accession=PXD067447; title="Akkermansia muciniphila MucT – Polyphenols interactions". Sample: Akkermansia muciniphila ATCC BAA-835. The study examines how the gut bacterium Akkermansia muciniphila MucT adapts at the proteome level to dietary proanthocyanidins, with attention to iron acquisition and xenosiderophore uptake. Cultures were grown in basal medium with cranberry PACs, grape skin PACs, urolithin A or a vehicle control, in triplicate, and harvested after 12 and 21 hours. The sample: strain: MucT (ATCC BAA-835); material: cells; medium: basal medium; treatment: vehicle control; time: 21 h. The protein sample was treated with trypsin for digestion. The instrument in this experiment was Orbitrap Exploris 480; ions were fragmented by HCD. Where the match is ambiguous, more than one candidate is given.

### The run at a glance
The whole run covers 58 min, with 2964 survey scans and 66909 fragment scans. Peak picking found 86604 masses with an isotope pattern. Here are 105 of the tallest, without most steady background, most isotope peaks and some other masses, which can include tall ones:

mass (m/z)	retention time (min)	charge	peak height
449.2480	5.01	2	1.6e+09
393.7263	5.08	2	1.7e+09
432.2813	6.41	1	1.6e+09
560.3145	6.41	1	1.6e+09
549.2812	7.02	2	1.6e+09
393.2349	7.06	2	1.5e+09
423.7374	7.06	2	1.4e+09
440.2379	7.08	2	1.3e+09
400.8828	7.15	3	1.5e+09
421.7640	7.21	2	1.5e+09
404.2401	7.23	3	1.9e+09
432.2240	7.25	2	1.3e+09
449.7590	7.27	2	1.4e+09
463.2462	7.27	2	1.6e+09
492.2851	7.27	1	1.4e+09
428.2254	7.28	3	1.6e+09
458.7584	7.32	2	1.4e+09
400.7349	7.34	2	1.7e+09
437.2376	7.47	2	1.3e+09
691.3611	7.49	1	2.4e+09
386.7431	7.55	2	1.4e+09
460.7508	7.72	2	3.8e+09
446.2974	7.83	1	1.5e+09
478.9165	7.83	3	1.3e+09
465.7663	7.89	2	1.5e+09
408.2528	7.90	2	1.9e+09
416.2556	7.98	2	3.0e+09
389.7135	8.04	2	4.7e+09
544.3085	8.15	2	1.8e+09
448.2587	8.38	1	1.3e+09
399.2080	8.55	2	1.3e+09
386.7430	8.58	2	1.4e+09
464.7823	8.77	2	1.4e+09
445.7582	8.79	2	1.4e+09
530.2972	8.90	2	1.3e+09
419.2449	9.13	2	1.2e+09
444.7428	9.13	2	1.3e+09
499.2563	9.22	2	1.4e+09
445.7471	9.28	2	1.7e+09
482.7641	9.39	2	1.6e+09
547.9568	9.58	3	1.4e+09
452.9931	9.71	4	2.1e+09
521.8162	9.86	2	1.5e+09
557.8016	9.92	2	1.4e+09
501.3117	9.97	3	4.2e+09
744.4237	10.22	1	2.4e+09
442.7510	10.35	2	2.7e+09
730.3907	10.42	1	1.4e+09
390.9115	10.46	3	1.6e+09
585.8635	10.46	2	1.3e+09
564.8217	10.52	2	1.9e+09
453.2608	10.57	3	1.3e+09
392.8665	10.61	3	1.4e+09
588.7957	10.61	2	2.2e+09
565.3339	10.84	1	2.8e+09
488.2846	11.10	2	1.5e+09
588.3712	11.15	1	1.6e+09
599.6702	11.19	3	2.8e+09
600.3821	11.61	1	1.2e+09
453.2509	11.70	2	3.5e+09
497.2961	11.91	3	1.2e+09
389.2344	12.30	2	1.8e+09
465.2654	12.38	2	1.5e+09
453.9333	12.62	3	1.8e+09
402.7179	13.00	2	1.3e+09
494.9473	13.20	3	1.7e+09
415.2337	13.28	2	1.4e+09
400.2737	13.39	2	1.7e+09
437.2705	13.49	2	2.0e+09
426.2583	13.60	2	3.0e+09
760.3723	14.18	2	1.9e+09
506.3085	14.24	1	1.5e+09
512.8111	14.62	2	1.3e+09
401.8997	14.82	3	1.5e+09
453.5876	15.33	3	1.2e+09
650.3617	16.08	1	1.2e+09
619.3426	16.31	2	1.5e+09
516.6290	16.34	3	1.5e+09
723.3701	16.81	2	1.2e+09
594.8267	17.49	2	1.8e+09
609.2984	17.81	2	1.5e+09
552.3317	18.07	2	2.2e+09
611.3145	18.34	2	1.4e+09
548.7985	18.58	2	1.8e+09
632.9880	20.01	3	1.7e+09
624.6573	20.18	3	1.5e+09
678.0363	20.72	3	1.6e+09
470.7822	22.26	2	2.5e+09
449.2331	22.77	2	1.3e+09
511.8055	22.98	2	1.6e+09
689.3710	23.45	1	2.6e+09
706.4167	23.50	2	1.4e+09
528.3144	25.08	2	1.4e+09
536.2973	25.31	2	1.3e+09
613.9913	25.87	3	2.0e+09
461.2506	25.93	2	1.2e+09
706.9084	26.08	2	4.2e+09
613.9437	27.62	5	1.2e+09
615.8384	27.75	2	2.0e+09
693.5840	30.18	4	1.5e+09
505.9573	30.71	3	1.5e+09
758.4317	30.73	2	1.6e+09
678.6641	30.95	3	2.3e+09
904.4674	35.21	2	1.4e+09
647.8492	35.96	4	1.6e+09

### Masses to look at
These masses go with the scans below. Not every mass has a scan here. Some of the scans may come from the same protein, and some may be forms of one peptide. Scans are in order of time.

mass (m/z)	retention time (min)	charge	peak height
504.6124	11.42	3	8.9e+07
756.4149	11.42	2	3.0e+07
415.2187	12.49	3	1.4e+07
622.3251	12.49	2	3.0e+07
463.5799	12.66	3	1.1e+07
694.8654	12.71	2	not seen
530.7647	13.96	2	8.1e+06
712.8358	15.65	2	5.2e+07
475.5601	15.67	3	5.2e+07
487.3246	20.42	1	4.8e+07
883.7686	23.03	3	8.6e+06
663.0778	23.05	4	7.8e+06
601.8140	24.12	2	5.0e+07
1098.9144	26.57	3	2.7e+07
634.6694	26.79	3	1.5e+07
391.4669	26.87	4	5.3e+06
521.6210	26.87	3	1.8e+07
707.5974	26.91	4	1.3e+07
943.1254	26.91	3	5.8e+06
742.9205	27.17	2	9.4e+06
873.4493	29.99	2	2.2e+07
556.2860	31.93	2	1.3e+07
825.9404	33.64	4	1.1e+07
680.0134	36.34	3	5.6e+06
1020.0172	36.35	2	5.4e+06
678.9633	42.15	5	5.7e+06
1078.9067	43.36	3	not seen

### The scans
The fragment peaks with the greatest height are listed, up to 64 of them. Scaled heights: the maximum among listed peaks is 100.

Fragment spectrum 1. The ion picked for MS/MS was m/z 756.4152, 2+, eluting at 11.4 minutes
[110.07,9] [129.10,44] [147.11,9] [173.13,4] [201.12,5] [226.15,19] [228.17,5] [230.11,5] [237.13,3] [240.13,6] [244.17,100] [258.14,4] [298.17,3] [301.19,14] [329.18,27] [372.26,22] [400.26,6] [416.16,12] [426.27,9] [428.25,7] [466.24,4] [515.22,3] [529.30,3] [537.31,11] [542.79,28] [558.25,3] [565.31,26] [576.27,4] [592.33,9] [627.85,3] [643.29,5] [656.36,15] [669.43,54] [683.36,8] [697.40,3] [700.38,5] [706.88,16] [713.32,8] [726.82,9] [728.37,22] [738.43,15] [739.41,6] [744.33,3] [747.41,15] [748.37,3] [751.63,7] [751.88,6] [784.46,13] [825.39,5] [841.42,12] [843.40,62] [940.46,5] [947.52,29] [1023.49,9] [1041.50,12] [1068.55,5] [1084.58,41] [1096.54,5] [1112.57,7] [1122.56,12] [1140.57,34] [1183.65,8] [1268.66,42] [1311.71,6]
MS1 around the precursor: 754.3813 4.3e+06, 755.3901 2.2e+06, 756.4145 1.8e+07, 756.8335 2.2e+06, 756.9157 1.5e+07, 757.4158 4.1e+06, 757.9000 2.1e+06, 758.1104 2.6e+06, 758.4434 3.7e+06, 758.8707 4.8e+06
Assignments: 147.11 (y1+), 244.17 (y2+), 372.26 (y3+), 669.43 (y6+), 784.46 (y7+), 947.52 (y8+), 1084.58 (y9+), 542.79 (y9++), 1183.65 (y10+), 592.33 (y10++), 627.85 (y11++), 1311.71 (y12+), 656.36 (y12++), 706.88 (y13++), 201.12 (b2+), 258.14 (b3+), 329.18 (b4+), 428.25 (b5+), 565.31 (b6+), 728.37 (b7+), 843.40 (b8+), 1041.50 (b10+), 1140.57 (b11+), 1268.66 (b12+), 683.36 (b13++), 129.10 (y1-H2O+), 226.15 (y2-H2O+), 240.13 (b3-H2O+), 825.39 (b8-H2O+), 1023.49 (b10-H2O+), 1122.56 (b11-H2O+), 173.13 (a2+), 301.19 (a4+), 400.26 (a5+), 537.31 (a6+), 700.38 (a7+), 1112.57 (a11+), 747.41 (parent-H2O++), 228.17 (internal-VK), 230.11 (internal-TGA), 237.13 (internal-VH), 298.17 (internal-PTV), 416.16 (internal-HYD), 426.27 (internal-PTVK), 515.22 (internal-VHYD), 110.07 (imm H)
Suggested sequence: VTGAVHYDPTVKPK - 99%

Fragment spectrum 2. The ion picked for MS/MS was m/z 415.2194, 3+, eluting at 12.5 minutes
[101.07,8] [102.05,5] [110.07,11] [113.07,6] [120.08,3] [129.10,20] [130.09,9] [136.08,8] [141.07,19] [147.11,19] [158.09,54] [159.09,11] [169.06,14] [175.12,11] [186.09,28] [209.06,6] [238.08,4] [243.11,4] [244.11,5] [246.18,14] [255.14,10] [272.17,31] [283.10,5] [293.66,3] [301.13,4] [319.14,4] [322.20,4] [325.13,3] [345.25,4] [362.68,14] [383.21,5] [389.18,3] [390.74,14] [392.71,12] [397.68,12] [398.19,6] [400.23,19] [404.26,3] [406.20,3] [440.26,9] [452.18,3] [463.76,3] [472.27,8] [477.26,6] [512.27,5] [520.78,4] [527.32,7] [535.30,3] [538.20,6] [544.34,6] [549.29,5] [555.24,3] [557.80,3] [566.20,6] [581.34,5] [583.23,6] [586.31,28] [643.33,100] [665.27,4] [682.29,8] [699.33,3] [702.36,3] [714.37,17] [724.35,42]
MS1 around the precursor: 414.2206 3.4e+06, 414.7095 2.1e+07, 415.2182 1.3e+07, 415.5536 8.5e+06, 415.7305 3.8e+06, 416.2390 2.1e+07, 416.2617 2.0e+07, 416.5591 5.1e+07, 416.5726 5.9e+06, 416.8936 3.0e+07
Assignments: 147.11 (y1+), 246.18 (y2+), 345.25 (y3+), 544.34 (y5+), 390.74 (y7++), 472.27 (y8++), 557.80 (y10++), 129.10 (y1-H2O+), 130.09 (y1-NH3+), 527.32 (y5-NH3+), 463.76 (y8-NH3++), 520.78 (y9-NH3++), 549.29 (y10-NH3++), 169.06 (b2-H2O+), 283.10 (b3-H2O+), 583.23 (b5-H2O+), 682.29 (b6-H2O+), 102.05 (a1+), 101.07 (imm Q), 110.07 (imm H), 136.08 (imm Y)
Suggested sequence: EGNYHVQAVVK - 99%
Probably mixed in: NAGWQPR/2 at m/z 414.71, with 175.12 (y1+), 186.09 (b2+), 243.11 (b3+), 272.17 (y2+), 400.23 (y3+), 586.31 (y4+), 643.33 (y5+), 714.37 (y6+)

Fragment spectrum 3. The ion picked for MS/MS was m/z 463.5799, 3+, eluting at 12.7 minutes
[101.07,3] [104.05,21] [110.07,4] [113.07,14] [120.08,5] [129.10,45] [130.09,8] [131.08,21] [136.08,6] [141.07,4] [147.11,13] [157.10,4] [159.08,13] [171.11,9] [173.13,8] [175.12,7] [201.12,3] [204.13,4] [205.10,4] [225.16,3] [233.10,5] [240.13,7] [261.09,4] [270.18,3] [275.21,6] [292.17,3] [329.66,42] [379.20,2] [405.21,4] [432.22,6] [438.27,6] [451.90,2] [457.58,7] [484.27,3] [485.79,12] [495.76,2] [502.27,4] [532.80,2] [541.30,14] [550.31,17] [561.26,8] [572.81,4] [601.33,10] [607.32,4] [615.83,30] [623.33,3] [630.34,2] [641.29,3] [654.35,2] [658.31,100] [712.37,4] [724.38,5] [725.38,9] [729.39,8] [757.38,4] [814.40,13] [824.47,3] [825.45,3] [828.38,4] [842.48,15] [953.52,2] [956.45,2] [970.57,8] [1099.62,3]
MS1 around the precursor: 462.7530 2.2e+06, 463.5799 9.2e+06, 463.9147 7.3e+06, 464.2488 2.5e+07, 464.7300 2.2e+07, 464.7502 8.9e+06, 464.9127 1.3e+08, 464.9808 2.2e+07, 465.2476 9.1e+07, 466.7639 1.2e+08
Assignments: 147.11 (y1+), 275.21 (y2+), 438.27 (y3+), 601.33 (y4+), 729.39 (y5+), 842.48 (y6+), 970.57 (y7+), 485.79 (y7++), 1099.62 (y8+), 550.31 (y8++), 615.83 (y9++), 159.08 (b2+), 129.10 (y1-H2O+), 130.09 (y1-NH3+), 712.37 (y5-NH3+), 825.45 (y6-NH3+), 541.30 (y8-H2O++), 607.32 (y9-NH3++), 141.07 (b2-H2O+), 131.08 (a2+), 457.58 (parent-H2O+++), 405.21 (internal-LQY), 502.27 (internal-MEKL), 101.07 (imm Q), 104.05 (imm M), 136.08 (imm Y)
Suggested sequence: GTMEKLQYYKK - 99%
Probably mixed in: LGVPEQER/2 at m/z 464.25, with 171.11 (b2+), 175.12 (y1+), 270.18 (b3+), 432.22 (y3+), 561.26 (y4+), 658.31 (y5+), 757.38 (y6+), 814.40 (y7+)

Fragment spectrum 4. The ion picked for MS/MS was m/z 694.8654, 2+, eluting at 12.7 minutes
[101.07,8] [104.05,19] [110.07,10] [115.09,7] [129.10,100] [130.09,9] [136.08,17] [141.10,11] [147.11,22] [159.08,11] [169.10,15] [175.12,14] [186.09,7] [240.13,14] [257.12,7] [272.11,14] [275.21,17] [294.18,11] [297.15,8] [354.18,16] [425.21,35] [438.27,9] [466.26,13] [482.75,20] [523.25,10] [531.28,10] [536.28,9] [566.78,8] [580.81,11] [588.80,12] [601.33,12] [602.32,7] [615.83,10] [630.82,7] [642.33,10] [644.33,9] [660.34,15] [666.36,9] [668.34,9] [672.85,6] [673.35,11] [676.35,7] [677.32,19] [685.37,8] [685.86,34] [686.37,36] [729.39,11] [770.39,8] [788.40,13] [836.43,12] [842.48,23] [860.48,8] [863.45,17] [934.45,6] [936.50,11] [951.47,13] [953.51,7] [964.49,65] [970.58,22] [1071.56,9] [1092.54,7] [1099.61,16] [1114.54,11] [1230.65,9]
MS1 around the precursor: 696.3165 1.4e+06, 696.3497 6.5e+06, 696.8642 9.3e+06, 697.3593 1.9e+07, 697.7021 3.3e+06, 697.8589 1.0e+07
Same neutral mass as scan 3, at another charge and at about the same time. Recurring here: that scan's y2+, y3+, y4+, y5+, y6+, y7+, y8+ and y9++.
Assignments: 147.11 (y1+), 275.21 (y2+), 438.27 (y3+), 601.33 (y4+), 729.39 (y5+), 842.48 (y6+), 970.58 (y7+), 1099.61 (y8+), 1230.65 (y9+), 615.83 (y9++), 666.36 (y10++), 159.08 (b2+), 660.34 (b6+), 788.40 (b7+), 951.47 (b8+), 1114.54 (b9+), 129.10 (y1-H2O+), 130.09 (y1-NH3+), 272.11 (b3-H2O+), 642.33 (b6-H2O+), 770.39 (b7-H2O+), 685.86 (parent-H2O++), 686.37 (parent-NH3++), 101.07 (imm Q), 104.05 (imm M), 136.08 (imm Y)
Suggested sequence: GTMEKLQYYKK - 99%

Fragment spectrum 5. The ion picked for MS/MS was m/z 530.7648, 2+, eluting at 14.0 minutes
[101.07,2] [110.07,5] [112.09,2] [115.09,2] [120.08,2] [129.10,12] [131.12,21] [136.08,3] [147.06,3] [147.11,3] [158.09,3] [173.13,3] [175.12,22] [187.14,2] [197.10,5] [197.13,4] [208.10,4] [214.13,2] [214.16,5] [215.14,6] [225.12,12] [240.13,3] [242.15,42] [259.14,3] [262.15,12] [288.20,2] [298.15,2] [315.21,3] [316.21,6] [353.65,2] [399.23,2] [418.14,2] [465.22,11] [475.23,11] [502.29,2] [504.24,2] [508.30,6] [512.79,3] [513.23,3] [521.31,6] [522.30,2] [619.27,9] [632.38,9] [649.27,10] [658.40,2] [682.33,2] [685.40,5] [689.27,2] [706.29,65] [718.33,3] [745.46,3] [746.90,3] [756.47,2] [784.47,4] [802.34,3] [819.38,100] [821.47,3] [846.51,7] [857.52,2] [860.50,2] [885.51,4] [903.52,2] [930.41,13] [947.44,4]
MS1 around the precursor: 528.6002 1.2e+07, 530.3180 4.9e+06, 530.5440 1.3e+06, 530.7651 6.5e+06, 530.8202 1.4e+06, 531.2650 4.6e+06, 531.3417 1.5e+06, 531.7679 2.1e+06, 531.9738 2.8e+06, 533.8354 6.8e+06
Assignments: none made
Suggested sequence: no confident match
Part of the spectrum fits: GRTIGSIVTR/2 at m/z 530.32, with 175.12 (y1+), 214.13 (b2+), 632.38 (y6+), 685.40 (b7+), 745.46 (y7+), 784.47 (b8+), 846.51 (y8+)

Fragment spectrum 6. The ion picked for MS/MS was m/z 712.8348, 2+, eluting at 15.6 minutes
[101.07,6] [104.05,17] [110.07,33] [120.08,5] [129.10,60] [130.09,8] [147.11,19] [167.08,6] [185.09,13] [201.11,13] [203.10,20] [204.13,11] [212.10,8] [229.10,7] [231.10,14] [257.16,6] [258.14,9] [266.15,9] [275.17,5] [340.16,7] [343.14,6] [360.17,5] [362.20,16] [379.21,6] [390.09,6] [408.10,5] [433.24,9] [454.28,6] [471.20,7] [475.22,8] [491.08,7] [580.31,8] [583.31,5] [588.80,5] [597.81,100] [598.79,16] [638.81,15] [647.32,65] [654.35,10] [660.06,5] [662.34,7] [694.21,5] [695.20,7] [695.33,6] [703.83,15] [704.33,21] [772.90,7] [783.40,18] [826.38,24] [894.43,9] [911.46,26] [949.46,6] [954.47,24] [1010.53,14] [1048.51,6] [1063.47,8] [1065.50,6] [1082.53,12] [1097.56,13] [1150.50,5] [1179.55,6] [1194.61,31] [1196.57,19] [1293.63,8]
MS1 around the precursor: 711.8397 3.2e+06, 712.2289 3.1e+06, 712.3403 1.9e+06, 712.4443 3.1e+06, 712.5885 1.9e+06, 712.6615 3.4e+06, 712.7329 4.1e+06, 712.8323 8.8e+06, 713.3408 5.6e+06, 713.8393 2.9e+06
Assignments: 147.11 (y1+), 275.17 (y2+), 362.20 (y3+), 433.24 (y4+), 580.31 (y5+), 826.38 (y7+), 954.47 (y8+), 1082.53 (y9+), 1196.57 (y10+), 598.79 (y10++), 1293.63 (y11+), 647.32 (y11++), 229.10 (b2+), 343.14 (b3+), 471.20 (b4+), 1063.47 (b9+), 1150.50 (b10+), 129.10 (y1-H2O+), 130.09 (y1-NH3+), 257.16 (y2-H2O+), 258.14 (y2-NH3+), 1065.50 (y9-NH3+), 1179.55 (y10-NH3+), 638.81 (y11-NH3++), 201.11 (a2+), 703.83 (parent-H2O++), 704.33 (parent-NH3++), 212.10 (internal-PN), 340.16 (internal-PNQ), 101.07 (imm Q), 104.05 (imm M), 120.08 (imm F)
Suggested sequence: MPNQKDMFASQK - 99%
Probably mixed in: TEPSVQEAEAHVK/2 at m/z 712.85, with 231.10 (b2+), 454.28 (y4+), 654.35 (y6+), 783.40 (y7+), 911.46 (y8+), 1010.53 (y9+), 1097.56 (y10+), 1194.61 (y11+)

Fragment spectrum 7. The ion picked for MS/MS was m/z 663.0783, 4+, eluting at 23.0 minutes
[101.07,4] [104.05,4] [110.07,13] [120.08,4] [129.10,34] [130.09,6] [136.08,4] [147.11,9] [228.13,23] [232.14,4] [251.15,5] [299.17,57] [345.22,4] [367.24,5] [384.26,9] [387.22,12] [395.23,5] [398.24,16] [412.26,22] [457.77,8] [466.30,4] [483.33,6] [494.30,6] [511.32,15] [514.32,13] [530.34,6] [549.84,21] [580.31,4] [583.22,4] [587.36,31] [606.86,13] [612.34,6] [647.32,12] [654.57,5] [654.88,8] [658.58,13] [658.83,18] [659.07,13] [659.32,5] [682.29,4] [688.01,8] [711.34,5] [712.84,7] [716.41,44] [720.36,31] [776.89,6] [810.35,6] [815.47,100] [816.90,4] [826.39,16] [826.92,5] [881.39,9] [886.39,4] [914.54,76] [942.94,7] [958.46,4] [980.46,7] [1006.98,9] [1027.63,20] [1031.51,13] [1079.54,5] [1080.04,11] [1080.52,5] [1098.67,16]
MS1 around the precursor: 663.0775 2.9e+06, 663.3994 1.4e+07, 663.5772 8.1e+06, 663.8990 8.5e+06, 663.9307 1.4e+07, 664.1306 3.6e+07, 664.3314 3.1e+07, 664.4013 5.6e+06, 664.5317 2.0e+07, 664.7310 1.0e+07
Relative to scan 6, this peptide measures about 1224.63 Da heavier. Shared peaks include that scan's y1+, y5+, y7+ and y11++.
Assignments: 147.11 (y1+), 580.31 (y5+), 711.34 (y6+), 826.39 (y7+), 647.32 (y11++), 712.84 (y12++), 776.89 (y13++), 129.10 (y1-H2O+), 130.09 (y1-NH3+), 583.22 (b5-H2O+), 682.29 (b6-H2O+), 810.35 (b7-H2O+), 881.39 (b8-H2O+), 980.46 (b9-H2O+), 1079.54 (b10-H2O+), 1080.52 (b10-NH3+), 658.58 (parent-H2O++++), 658.83 (parent-NH3++++), 101.07 (imm Q), 104.05 (imm M), 110.07 (imm H), 120.08 (imm F), 136.08 (imm Y), 659.07 (parent-NH3++++ isotope), 659.32 (parent-NH3++++ 2nd isotope)
Suggested sequence: EGNYHVQAVVKMPNQKDMFASQK - 90%
Probably mixed in: LNALVVEGGKLGR/2 at m/z 663.40, with 228.13 (b2+), 232.14 (y2+), 299.17 (b3+), 345.22 (y3+), 412.26 (b4+), 511.32 (b5+), 530.34 (y5+), 587.36 (y6+), 716.41 (y7+), 815.47 (y8+), 914.54 (y9+), 1027.63 (y10+), 1098.67 (y11+)

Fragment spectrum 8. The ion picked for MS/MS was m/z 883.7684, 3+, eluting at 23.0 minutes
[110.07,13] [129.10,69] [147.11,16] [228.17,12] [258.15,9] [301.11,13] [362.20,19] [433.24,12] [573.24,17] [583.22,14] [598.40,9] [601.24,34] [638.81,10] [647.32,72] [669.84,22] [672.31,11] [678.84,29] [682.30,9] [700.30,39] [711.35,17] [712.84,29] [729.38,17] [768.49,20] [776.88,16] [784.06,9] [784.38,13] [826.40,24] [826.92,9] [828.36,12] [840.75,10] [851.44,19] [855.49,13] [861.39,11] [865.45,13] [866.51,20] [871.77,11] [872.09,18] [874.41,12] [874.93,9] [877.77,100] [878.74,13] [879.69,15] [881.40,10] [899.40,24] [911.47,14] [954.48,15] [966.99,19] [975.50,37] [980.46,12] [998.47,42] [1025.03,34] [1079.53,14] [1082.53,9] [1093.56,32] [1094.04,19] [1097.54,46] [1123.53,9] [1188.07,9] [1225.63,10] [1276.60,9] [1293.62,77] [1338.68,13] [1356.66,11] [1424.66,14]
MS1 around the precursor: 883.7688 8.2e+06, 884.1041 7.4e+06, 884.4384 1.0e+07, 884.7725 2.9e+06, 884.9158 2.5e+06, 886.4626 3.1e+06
Same neutral mass as scan 7, in a different charge state and at about the same time. Recurring here: that scan's y1+, y6+, y11++, y12++ and y13++.
Assignments: 147.11 (y1+), 362.20 (y3+), 433.24 (y4+), 711.35 (y6+), 954.48 (y8+), 1082.53 (y9+), 1293.62 (y11+), 647.32 (y11++), 1424.66 (y12+), 712.84 (y12++), 776.88 (y13++), 911.47 (y16++), 975.50 (y17++), 1025.03 (y18++), 1093.56 (y19++), 840.75 (y22+++), 301.11 (b3+), 601.24 (b5+), 700.30 (b6+), 828.36 (b7+), 899.40 (b8+), 998.47 (b9+), 1097.54 (b10+), 1225.63 (b11+), 1356.66 (b12+), 678.84 (b12++), 1188.07 (b21++), 129.10 (y1-H2O+), 258.15 (y2-NH3+), 1276.60 (y11-NH3+), 638.81 (y11-NH3++), 966.99 (y17-NH3++), 583.22 (b5-H2O+), 682.30 (b6-H2O+), 980.46 (b9-H2O+), 1079.53 (b10-H2O+), 669.84 (b12-H2O++), 573.24 (a5+), 672.31 (a6+), 877.77 (parent-H2O+++), 228.17 (internal-VK), 110.07 (imm H)
Suggested sequence: EGNYHVQAVVKMPNQKDMFASQK - 99%

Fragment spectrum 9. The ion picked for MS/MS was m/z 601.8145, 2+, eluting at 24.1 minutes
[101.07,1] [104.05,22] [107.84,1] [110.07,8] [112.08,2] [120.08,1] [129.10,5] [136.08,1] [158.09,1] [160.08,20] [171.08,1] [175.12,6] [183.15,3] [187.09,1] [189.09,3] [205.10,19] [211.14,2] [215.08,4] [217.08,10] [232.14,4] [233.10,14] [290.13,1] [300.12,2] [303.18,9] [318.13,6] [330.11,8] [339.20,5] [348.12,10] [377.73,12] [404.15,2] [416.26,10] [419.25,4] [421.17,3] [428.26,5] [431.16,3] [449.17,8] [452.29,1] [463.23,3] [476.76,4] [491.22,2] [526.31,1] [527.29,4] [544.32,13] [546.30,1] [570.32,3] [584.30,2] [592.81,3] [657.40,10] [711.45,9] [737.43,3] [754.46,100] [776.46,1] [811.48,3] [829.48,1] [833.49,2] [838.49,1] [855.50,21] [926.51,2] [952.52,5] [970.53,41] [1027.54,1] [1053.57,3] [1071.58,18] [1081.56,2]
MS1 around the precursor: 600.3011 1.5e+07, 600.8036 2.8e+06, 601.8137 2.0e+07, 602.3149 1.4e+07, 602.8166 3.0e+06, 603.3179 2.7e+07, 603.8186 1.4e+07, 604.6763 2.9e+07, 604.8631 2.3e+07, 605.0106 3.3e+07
Assignments: 175.12 (y1+), 232.14 (y2+), 303.18 (y3+), 416.26 (y4+), 544.32 (y5+), 657.40 (y6+), 754.46 (y7+), 377.73 (y7++), 855.50 (y8+), 428.26 (y8++), 970.53 (y9+), 1071.58 (y10+), 233.10 (b2+), 348.12 (b3+), 449.17 (b4+), 158.09 (y1-NH3+), 527.29 (y5-NH3+), 737.43 (y7-NH3+), 838.49 (y8-NH3+), 419.25 (y8-H2O++), 952.52 (y9-H2O+), 476.76 (y9-H2O++), 1053.57 (y10-H2O+), 215.08 (b2-H2O+), 330.11 (b3-H2O+), 431.16 (b4-H2O+), 205.10 (a2+), 421.17 (a4+), 592.81 (parent-H2O++), 183.15 (internal-PL-CO), 189.09 (internal-TD-CO), 211.14 (internal-PL), 217.08 (internal-TD), 300.12 (internal-TDT-H2O), 318.13 (internal-TDT), 339.20 (internal-PLQ), 452.29 (internal-PLQI), 101.07 (imm Q), 104.05 (imm M)
Suggested sequence: MTDTPLQIAGR - 99%

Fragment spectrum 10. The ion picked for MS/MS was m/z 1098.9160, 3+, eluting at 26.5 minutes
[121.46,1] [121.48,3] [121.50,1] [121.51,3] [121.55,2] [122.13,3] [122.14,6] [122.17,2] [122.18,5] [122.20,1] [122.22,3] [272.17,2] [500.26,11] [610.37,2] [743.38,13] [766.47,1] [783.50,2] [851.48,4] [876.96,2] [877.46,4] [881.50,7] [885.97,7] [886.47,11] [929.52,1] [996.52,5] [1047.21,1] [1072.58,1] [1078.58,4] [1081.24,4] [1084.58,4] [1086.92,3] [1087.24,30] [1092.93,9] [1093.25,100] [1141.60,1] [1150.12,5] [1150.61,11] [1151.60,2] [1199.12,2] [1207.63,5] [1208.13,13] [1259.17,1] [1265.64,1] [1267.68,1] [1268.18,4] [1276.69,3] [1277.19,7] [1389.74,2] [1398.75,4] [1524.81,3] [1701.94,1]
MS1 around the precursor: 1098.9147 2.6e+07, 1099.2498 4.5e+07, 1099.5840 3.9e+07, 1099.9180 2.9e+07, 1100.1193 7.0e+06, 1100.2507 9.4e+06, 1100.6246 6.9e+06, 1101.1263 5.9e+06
Assignments: none made
Suggested sequence: unassigned

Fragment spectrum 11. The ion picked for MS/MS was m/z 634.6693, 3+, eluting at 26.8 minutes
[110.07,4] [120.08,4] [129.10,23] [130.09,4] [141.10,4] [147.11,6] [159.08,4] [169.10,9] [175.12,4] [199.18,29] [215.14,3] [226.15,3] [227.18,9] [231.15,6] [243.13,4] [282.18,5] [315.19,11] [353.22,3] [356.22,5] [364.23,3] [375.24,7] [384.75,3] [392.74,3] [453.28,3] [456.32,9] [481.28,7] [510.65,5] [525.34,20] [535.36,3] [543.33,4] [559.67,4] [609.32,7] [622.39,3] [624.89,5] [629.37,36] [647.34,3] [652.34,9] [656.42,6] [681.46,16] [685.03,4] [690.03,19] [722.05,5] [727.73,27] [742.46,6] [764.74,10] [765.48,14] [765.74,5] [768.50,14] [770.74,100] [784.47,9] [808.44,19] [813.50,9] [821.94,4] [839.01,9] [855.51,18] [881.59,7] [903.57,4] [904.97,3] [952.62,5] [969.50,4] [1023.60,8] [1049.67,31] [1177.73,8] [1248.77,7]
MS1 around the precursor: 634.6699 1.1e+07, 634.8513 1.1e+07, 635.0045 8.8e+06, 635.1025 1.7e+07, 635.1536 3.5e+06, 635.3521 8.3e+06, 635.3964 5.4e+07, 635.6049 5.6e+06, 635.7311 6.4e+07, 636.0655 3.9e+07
Assignments: 175.12 (y1+), 231.15 (y4++), 629.37 (y6+), 315.19 (y6++), 742.46 (y7+), 813.50 (y8+), 821.94 (y15++), 159.08 (b2+)
Suggested sequence: TGTPMWSQTVAIPASAKR - 90%
Probably mixed in: KVFPAIAGAPALSPKPLVK/3 at m/z 635.40, with 147.11 (y1+), 375.24 (b3+), 456.32 (y4+), 543.33 (b5+), 656.42 (b6+), 681.46 (y6+), 768.50 (y7+), 784.47 (b8+), 855.51 (b9+), 881.59 (y8+), 952.62 (y9+), 1023.60 (b11+), 1049.67 (y10+), 1177.73 (y12+), 1248.77 (y13+)

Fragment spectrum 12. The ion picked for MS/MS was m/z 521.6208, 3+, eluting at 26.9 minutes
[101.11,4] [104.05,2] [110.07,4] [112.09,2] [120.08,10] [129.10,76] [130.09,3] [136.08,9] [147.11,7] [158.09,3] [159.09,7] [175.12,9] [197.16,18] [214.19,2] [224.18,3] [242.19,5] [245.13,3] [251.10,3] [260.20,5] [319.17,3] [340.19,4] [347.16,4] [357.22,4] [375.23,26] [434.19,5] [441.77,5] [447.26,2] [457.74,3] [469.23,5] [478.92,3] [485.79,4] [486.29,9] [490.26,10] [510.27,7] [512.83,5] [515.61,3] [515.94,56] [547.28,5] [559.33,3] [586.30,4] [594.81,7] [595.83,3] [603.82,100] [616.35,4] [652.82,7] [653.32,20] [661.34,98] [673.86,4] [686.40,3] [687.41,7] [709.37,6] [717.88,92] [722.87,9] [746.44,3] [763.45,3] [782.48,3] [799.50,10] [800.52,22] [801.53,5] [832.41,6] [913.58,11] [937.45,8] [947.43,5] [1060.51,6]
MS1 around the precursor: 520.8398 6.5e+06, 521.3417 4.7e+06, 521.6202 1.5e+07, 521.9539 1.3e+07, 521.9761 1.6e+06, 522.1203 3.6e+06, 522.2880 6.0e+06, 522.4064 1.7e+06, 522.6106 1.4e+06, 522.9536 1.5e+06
Assignments: 175.12 (y1+), 375.23 (y3+), 490.26 (y4+), 653.32 (y5+), 937.45 (y7+), 469.23 (y7++), 547.28 (y8++), 603.82 (y9++), 661.34 (y10++), 717.88 (y11++), 478.92 (y11+++), 242.19 (b2+), 357.22 (b3+), 763.45 (b6+), 594.81 (b9++), 158.09 (y1-NH3+), 245.13 (y2-NH3+), 652.82 (y10-NH3++), 709.37 (y11-NH3++), 224.18 (b2-H2O+), 340.19 (b3-NH3+), 447.26 (b7-NH3++), 586.30 (b9-NH3++), 101.11 (a1+), 214.19 (a2+), 515.61 (parent-H2O+++), 515.94 (parent-NH3+++), 110.07 (imm H), 112.09 (imm R-NH3), 120.08 (imm F), 136.08 (imm Y)
Suggested sequence: KIDLRHFYDLSR - 99%

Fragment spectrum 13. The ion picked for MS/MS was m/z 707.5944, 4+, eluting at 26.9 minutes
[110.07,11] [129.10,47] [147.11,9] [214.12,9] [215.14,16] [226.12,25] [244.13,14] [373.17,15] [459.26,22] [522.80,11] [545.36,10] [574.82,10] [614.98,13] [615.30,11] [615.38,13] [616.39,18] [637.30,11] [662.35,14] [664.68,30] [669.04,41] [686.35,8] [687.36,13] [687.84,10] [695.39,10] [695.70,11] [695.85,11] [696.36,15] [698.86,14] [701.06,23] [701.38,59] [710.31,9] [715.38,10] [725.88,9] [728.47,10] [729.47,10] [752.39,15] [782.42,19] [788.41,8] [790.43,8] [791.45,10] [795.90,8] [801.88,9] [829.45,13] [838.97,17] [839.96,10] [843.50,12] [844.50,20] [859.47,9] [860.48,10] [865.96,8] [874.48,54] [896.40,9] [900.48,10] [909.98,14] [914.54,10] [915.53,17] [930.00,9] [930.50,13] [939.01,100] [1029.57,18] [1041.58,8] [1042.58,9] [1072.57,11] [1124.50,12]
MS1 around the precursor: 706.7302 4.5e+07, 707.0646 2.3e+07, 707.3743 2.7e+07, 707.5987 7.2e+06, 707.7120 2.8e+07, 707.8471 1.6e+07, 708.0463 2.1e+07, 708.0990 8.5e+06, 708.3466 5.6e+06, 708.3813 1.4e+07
Assignments: 147.11 (y1+), 459.26 (y4+), 701.38 (y6+), 829.45 (y8+), 900.48 (y9+), 795.90 (y15++), 710.31 (b6+), 896.40 (b7+), 1124.50 (b9+), 801.88 (b13++), 129.10 (y1-H2O+), 110.07 (imm H)
Suggested sequence: SREYSSWLDIHVEHSTAGAELPQSK - 90%

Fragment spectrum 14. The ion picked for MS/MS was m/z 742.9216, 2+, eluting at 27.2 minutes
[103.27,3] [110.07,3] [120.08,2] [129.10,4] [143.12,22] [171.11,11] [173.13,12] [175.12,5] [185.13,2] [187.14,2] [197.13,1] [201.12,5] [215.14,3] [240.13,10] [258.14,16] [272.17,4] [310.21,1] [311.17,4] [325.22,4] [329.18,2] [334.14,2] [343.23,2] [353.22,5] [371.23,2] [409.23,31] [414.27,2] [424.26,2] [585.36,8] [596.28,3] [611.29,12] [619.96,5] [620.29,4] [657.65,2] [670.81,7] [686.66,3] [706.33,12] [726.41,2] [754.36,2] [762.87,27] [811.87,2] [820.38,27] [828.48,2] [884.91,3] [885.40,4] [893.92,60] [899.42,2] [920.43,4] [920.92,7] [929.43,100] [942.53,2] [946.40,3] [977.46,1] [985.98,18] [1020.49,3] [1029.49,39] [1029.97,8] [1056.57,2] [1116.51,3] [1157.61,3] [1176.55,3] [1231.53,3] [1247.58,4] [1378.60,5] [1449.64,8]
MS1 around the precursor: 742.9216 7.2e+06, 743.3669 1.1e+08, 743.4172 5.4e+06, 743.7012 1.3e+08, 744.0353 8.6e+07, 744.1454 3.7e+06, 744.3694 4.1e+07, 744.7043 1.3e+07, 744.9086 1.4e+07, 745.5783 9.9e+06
Assignments: 585.36 (y5+), 371.23 (y7++), 828.48 (y8+), 942.53 (y9+), 1056.57 (y10+), 1157.61 (y11+), 215.14 (b2+), 129.10 (y1-H2O+), 197.13 (b2-H2O+), 310.21 (b3-H2O+), 187.14 (a2+)
Suggested sequence: LTITNNSGVPVELK - 90%
Probably mixed in: GLSIAFDLATHRGYDSDHPR/3 at m/z 743.37, with 171.11 (b2+), 175.12 (y1+), 258.14 (b3+), 409.23 (y3+), 611.29 (y5+), 946.40 (y8+)

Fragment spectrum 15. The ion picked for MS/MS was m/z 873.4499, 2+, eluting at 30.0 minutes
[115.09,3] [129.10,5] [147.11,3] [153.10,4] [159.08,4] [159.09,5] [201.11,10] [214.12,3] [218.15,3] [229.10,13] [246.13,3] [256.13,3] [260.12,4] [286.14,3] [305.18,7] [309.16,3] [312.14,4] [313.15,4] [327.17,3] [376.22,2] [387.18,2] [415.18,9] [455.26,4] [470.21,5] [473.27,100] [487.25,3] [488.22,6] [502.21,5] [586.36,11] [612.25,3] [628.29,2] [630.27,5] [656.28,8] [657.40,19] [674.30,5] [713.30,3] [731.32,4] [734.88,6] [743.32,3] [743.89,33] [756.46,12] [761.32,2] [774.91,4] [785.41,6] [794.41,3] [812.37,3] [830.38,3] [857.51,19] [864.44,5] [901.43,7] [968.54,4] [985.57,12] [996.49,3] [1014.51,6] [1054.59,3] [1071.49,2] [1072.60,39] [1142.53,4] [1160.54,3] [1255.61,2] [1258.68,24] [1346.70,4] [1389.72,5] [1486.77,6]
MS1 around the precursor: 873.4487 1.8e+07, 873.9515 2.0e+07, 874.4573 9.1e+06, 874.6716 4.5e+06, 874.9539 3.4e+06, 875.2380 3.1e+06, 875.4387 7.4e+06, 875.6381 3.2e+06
Relative to scan 11, the neutral mass is about 156.10 Da lighter. The peaks in common include scan 11's b2+. Moved by the same mass, divided by the ion's charge: scan 11's y6+ to 473.27 (y5+ here), y7+ to 586.36 (y6+ here), y8+ to 657.40 (y7+ here), y15++ to 743.89 (y14++ here).
Assignments: 147.11 (y1+), 218.15 (y2+), 305.18 (y3+), 376.22 (y4+), 473.27 (y5+), 586.36 (y6+), 657.40 (y7+), 756.46 (y8+), 857.51 (y9+), 985.57 (y10+), 1072.60 (y11+), 1258.68 (y12+), 1389.72 (y13+), 1486.77 (y14+), 743.89 (y14++), 794.41 (y15++), 159.08 (b2+), 260.12 (b3+), 488.22 (b5+), 674.30 (b6+), 761.32 (b7+), 1160.54 (b11+), 129.10 (y1-H2O+), 455.26 (y5-H2O+), 968.54 (y10-NH3+), 1054.59 (y11-H2O+), 734.88 (y14-H2O++), 785.41 (y15-H2O++), 470.21 (b5-H2O+), 656.28 (b6-H2O+), 743.32 (b7-H2O+), 1071.49 (b10-H2O+), 1142.53 (b11-H2O+), 1255.61 (b12-H2O+), 864.44 (parent-H2O++), 201.11 (internal-PM-CO), 229.10 (internal-PM), 256.13 (internal-GTP), 327.17 (internal-PASA), 415.18 (internal-PMW), 502.21 (internal-PMWS), 630.27 (internal-PMWSQ), 731.32 (internal-PMWSQT), 159.09 (imm W)
Suggested sequence: TGTPMWSQTVAIPASAK - 99%

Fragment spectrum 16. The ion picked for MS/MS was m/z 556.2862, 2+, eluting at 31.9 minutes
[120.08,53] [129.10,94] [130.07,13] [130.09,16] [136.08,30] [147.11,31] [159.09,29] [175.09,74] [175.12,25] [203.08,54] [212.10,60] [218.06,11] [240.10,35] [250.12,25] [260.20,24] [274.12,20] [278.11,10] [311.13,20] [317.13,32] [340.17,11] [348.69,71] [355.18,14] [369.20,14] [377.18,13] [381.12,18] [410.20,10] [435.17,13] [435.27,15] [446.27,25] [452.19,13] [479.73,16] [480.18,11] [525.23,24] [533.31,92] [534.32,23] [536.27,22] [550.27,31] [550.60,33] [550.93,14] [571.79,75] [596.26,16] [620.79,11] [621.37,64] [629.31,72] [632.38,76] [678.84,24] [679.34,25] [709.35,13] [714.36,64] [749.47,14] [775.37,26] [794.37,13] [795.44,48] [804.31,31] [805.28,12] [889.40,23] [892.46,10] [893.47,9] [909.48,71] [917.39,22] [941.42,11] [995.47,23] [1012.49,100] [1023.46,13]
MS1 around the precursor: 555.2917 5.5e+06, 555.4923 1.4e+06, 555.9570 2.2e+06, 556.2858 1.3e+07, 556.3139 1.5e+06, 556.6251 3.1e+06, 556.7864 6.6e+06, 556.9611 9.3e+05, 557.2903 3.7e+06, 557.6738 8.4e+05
Assignments: 147.11 (y1+), 260.20 (y2+), 446.27 (y3+), 533.31 (y4+), 632.38 (y5+), 795.44 (y6+), 909.48 (y7+), 1012.49 (y8+), 203.08 (b2+), 317.13 (b3+), 129.10 (y1-H2O+), 130.09 (y1-NH3+), 892.46 (y7-NH3+), 995.47 (y8-NH3+), 175.09 (a2+), 377.18 (internal-NYV), 381.12 (internal-CNY), 136.08 (imm Y), 159.09 (imm W)
Suggested sequence: VCNYVSWIK - 99%

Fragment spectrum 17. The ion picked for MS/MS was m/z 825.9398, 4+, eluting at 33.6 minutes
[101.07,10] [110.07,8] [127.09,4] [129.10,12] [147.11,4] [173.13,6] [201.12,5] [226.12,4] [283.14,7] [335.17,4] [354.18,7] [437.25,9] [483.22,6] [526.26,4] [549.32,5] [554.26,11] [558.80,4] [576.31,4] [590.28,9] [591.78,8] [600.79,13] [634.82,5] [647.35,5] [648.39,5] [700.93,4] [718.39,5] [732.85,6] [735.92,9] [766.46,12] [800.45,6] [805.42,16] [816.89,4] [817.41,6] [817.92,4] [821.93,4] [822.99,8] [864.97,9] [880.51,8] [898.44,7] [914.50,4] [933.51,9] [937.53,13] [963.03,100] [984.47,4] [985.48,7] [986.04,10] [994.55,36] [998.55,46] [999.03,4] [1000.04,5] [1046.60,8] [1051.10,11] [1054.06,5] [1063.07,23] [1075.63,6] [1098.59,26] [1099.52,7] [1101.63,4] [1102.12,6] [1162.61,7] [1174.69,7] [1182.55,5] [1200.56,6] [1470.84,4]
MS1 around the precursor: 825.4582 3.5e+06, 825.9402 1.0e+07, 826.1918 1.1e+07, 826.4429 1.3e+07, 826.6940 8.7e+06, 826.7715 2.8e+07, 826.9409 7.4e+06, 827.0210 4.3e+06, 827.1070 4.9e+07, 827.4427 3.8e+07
Assignments: 576.31 (y5+), 647.35 (y6+), 718.39 (y7+), 805.42 (y8+), 933.51 (y9+), 1046.60 (y10+), 1174.69 (y11+), 700.93 (y13++), 766.46 (y14++), 822.99 (y15++), 880.51 (y16++), 937.53 (y17++), 994.55 (y18++), 1051.10 (y19++), 1101.63 (y20++), 201.12 (b2+), 437.25 (b4+), 898.44 (b8+), 985.48 (b9+), 1099.52 (b10+), 1200.56 (b11+), 600.79 (b11++), 986.04 (y18-NH3++), 1182.55 (b11-H2O+), 591.78 (b11-H2O++), 173.13 (a2+), 110.07 (imm H)
Suggested sequence: SIVHPSYNSNTLNNDIMLIKLKSAASLNSR - 99%
Probably mixed in: GPQAEAPVEEGPQLAEKVVFINR/3 at m/z 826.77, with 283.14 (b3+), 354.18 (b4+), 483.22 (b5+), 549.32 (y4+), 554.26 (b6+), 1075.63 (y9+), 1470.84 (y13+)

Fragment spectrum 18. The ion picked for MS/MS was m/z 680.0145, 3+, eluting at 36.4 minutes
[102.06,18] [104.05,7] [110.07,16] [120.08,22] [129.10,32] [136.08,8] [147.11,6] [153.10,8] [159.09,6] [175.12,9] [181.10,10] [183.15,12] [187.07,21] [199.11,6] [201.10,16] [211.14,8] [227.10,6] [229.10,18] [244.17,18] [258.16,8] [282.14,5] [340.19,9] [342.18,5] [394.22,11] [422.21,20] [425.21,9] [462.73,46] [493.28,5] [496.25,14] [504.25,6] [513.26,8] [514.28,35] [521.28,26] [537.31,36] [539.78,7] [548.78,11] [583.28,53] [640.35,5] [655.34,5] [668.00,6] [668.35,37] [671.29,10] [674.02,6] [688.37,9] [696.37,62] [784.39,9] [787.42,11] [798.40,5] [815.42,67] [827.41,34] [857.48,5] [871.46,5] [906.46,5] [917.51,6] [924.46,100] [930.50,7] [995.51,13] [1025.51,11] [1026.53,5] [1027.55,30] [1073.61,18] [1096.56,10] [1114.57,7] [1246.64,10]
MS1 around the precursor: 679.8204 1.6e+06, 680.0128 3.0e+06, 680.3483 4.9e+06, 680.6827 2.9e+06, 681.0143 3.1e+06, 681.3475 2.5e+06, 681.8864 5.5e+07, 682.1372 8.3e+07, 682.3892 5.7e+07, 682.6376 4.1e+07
Assignments: 175.12 (y1+), 425.21 (y3+), 496.25 (y4+), 583.28 (y5+), 696.37 (y6+), 827.41 (y7+), 924.46 (y8+), 462.73 (y8++), 1025.51 (y9+), 513.26 (y9++), 422.21 (b4+), 521.28 (b5+), 668.35 (b6+), 815.42 (b7+), 1114.57 (b10+), 798.40 (b7-NH3+), 995.51 (b9-H2O+), 1096.56 (b10-H2O+), 548.78 (b10-H2O++), 394.22 (a4+), 787.42 (a7+), 181.10 (internal-PT-H2O), 199.11 (internal-PT), 201.10 (internal-PM-CO), 229.10 (internal-PM), 342.18 (internal-PML), 104.05 (imm M), 110.07 (imm H), 120.08 (imm F), 136.08 (imm Y)
Suggested sequence: ANVHVFFPTTPMLSAYSR - 99%

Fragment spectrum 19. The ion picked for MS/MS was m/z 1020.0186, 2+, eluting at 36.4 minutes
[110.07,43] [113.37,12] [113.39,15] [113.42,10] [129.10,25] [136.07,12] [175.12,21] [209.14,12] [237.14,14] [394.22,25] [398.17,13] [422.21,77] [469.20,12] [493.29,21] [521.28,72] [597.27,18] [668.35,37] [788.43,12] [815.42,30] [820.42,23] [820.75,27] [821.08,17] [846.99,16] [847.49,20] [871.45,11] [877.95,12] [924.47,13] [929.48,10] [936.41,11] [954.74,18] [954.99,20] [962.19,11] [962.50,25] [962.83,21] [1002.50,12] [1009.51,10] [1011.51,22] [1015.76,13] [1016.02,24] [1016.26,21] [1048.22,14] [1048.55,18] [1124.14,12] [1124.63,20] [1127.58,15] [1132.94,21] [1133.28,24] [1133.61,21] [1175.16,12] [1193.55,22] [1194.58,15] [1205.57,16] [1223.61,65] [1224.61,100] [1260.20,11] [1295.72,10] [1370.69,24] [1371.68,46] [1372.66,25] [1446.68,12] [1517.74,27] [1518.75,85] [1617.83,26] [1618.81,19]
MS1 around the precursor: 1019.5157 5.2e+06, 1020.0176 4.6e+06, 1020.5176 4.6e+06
Assignments: 175.12 (y1+), 924.47 (y8+), 1223.61 (y11+), 1370.69 (y12+), 1517.74 (y13+), 422.21 (b4+), 521.28 (b5+), 668.35 (b6+), 815.42 (b7+), 1194.58 (b11-NH3+), 394.22 (a4+), 493.29 (a5+), 110.07 (imm H), 136.07 (imm Y), 1224.61 (y11+ isotope), 1518.75 (y13+ isotope)
Suggested sequence: ANVHVFFPTTPMLSAYSR via the M+1 peak - 90%

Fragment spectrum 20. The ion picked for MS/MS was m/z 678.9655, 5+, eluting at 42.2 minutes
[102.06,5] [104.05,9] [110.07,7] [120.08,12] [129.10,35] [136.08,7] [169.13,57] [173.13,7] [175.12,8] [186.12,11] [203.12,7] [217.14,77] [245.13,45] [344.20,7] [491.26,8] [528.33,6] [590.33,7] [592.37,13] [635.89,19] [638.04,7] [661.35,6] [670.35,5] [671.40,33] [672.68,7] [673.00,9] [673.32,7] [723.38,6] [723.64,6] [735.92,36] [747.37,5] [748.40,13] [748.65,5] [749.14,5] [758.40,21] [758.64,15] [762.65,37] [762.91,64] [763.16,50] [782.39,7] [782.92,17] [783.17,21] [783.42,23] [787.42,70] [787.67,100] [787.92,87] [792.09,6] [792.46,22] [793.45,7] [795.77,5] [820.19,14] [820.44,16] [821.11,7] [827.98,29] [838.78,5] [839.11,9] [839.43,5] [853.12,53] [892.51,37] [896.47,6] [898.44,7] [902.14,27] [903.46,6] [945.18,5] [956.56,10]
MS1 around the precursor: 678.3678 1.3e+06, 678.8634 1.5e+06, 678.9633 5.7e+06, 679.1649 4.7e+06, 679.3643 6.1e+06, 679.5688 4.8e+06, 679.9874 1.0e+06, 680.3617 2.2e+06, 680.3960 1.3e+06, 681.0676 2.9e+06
Assignments: 175.12 (y1+), 528.33 (y9++), 592.37 (y11++), 635.89 (y12++), 671.40 (y13++), 735.92 (y14++), 792.46 (y15++), 827.98 (y16++), 892.51 (y17++), 956.56 (y18++), 638.04 (y18+++), 853.12 (y24+++), 902.14 (y25+++), 245.13 (b2+), 344.20 (b3+), 670.35 (b7-NH3+), 217.14 (a2+), 102.06 (imm E), 104.05 (imm M), 120.08 (imm F)
Suggested sequence: LMVGTGKFPSNESMKEALEASGAQIVTVALRR - 90%

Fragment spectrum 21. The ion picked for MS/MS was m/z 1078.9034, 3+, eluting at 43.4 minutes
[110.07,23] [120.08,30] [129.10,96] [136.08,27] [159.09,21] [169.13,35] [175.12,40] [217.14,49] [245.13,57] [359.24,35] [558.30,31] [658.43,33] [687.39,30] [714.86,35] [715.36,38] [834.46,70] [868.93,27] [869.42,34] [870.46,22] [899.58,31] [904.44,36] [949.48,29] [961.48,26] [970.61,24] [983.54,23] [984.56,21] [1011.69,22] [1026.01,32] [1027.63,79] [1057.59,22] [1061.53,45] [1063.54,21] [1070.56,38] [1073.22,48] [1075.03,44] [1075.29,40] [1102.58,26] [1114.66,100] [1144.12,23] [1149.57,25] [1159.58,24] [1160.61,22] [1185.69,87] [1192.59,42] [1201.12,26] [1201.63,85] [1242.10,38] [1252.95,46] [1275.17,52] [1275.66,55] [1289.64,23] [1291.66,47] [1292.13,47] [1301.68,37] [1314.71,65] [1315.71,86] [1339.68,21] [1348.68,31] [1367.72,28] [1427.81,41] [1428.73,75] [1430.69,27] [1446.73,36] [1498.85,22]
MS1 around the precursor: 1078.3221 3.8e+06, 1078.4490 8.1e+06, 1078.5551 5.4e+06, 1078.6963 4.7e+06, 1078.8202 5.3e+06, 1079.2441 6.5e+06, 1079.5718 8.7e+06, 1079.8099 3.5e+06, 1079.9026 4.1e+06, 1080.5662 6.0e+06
Assignments: 175.12 (y1+), 359.24 (y3+), 658.43 (y6+), 899.58 (y8+), 970.61 (y9+), 1027.63 (y10+), 1114.66 (y11+), 1185.69 (y12+), 1314.71 (y13+), 1427.81 (y14+), 1498.85 (y15+), 1201.12 (y23++), 245.13 (b2+), 687.39 (b7+), 834.46 (b8+), 1348.68 (b13+), 868.93 (b16++), 904.44 (b17++), 1159.58 (b23-H2O++), 217.14 (a2+), 1073.22 (parent-NH3+++), 120.08 (imm F), 869.42 (b16++ isotope), 1315.71 (y13+ isotope)
Suggested sequence: LMVGTGKFPSNESMKEALEASGAQIVTVALR - 99%

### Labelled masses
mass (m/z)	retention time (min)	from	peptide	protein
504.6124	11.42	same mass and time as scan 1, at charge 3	VTGAVHYDPTVKPK	Molecular chaperone (B2UMQ1)
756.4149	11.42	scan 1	VTGAVHYDPTVKPK	Molecular chaperone (B2UMQ1)
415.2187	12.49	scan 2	EGNYHVQAVVK	Molecular chaperone (B2UMQ1)
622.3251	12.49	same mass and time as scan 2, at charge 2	EGNYHVQAVVK	Molecular chaperone (B2UMQ1)
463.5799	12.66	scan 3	GTMEKLQYYKK	Molecular chaperone (B2UMQ1)
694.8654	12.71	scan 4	GTMEKLQYYKK	Molecular chaperone (B2UMQ1)
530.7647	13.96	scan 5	unknown	-
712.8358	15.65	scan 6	MPNQKDMFASQK	Molecular chaperone (B2UMQ1)
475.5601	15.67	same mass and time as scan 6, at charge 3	MPNQKDMFASQK	Molecular chaperone (B2UMQ1)
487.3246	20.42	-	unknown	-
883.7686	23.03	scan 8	EGNYHVQAVVKMPNQKDMFASQK	Molecular chaperone (B2UMQ1)
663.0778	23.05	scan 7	EGNYHVQAVVKMPNQKDMFASQK	Molecular chaperone (B2UMQ1)
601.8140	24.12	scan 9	MTDTPLQIAGR	thiG
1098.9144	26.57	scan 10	unknown	-
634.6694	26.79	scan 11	TGTPMWSQTVAIPASAKR	Molecular chaperone (B2UMQ1)
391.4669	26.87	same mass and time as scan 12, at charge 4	KIDLRHFYDLSR	Molecular chaperone (B2UMQ1)
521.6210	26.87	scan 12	KIDLRHFYDLSR	Molecular chaperone (B2UMQ1)
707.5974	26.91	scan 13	SREYSSWLDIHVEHSTAGAELPQSK	Molecular chaperone (B2UMQ1)
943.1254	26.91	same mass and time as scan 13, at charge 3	SREYSSWLDIHVEHSTAGAELPQSK	Molecular chaperone (B2UMQ1)
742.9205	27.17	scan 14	LTITNNSGVPVELK	Molecular chaperone (B2UMQ1)
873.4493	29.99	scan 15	TGTPMWSQTVAIPASAK	Molecular chaperone (B2UMQ1)
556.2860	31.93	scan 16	VCNYVSWIK	PRSS1 of Bos taurus, a contaminant
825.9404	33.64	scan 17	SIVHPSYNSNTLNNDIMLIKLKSAASLNSR	PRSS1 of Bos taurus, a contaminant
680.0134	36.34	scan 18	ANVHVFFPTTPMLSAYSR	Molecular chaperone (B2UMQ1)
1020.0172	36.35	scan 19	ANVHVFFPTTPMLSAYSR via the M+1 peak	Molecular chaperone (B2UMQ1)
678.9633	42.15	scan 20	LMVGTGKFPSNESMKEALEASGAQIVTVALRR	thiG
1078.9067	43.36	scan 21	LMVGTGKFPSNESMKEALEASGAQIVTVALR	thiG

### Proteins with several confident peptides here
- Scans 1, 2, 3, 4, 6, 7, 8, 11, 12, 13, 14, 15, 18 and 19: 11 peptides of Molecular chaperone (Amuc_1789, B2UMQ1). These scans cover residues 42-80, 98-132, 139-156, 207-224, 229-239 and 256-269 of its 280 residues.
- Scans 9, 20 and 21: 3 peptides of Thiazole synthase (thiG, B2UQ18). These scans cover residues 1-11 and 17-48 of its 260 residues.
- Scans 16 and 17: 2 peptides of Serine protease 1 (PRSS1, P00760, Bos taurus), a common contaminant. These scans cover residues 93-122 and 232-240 of its 246 residues.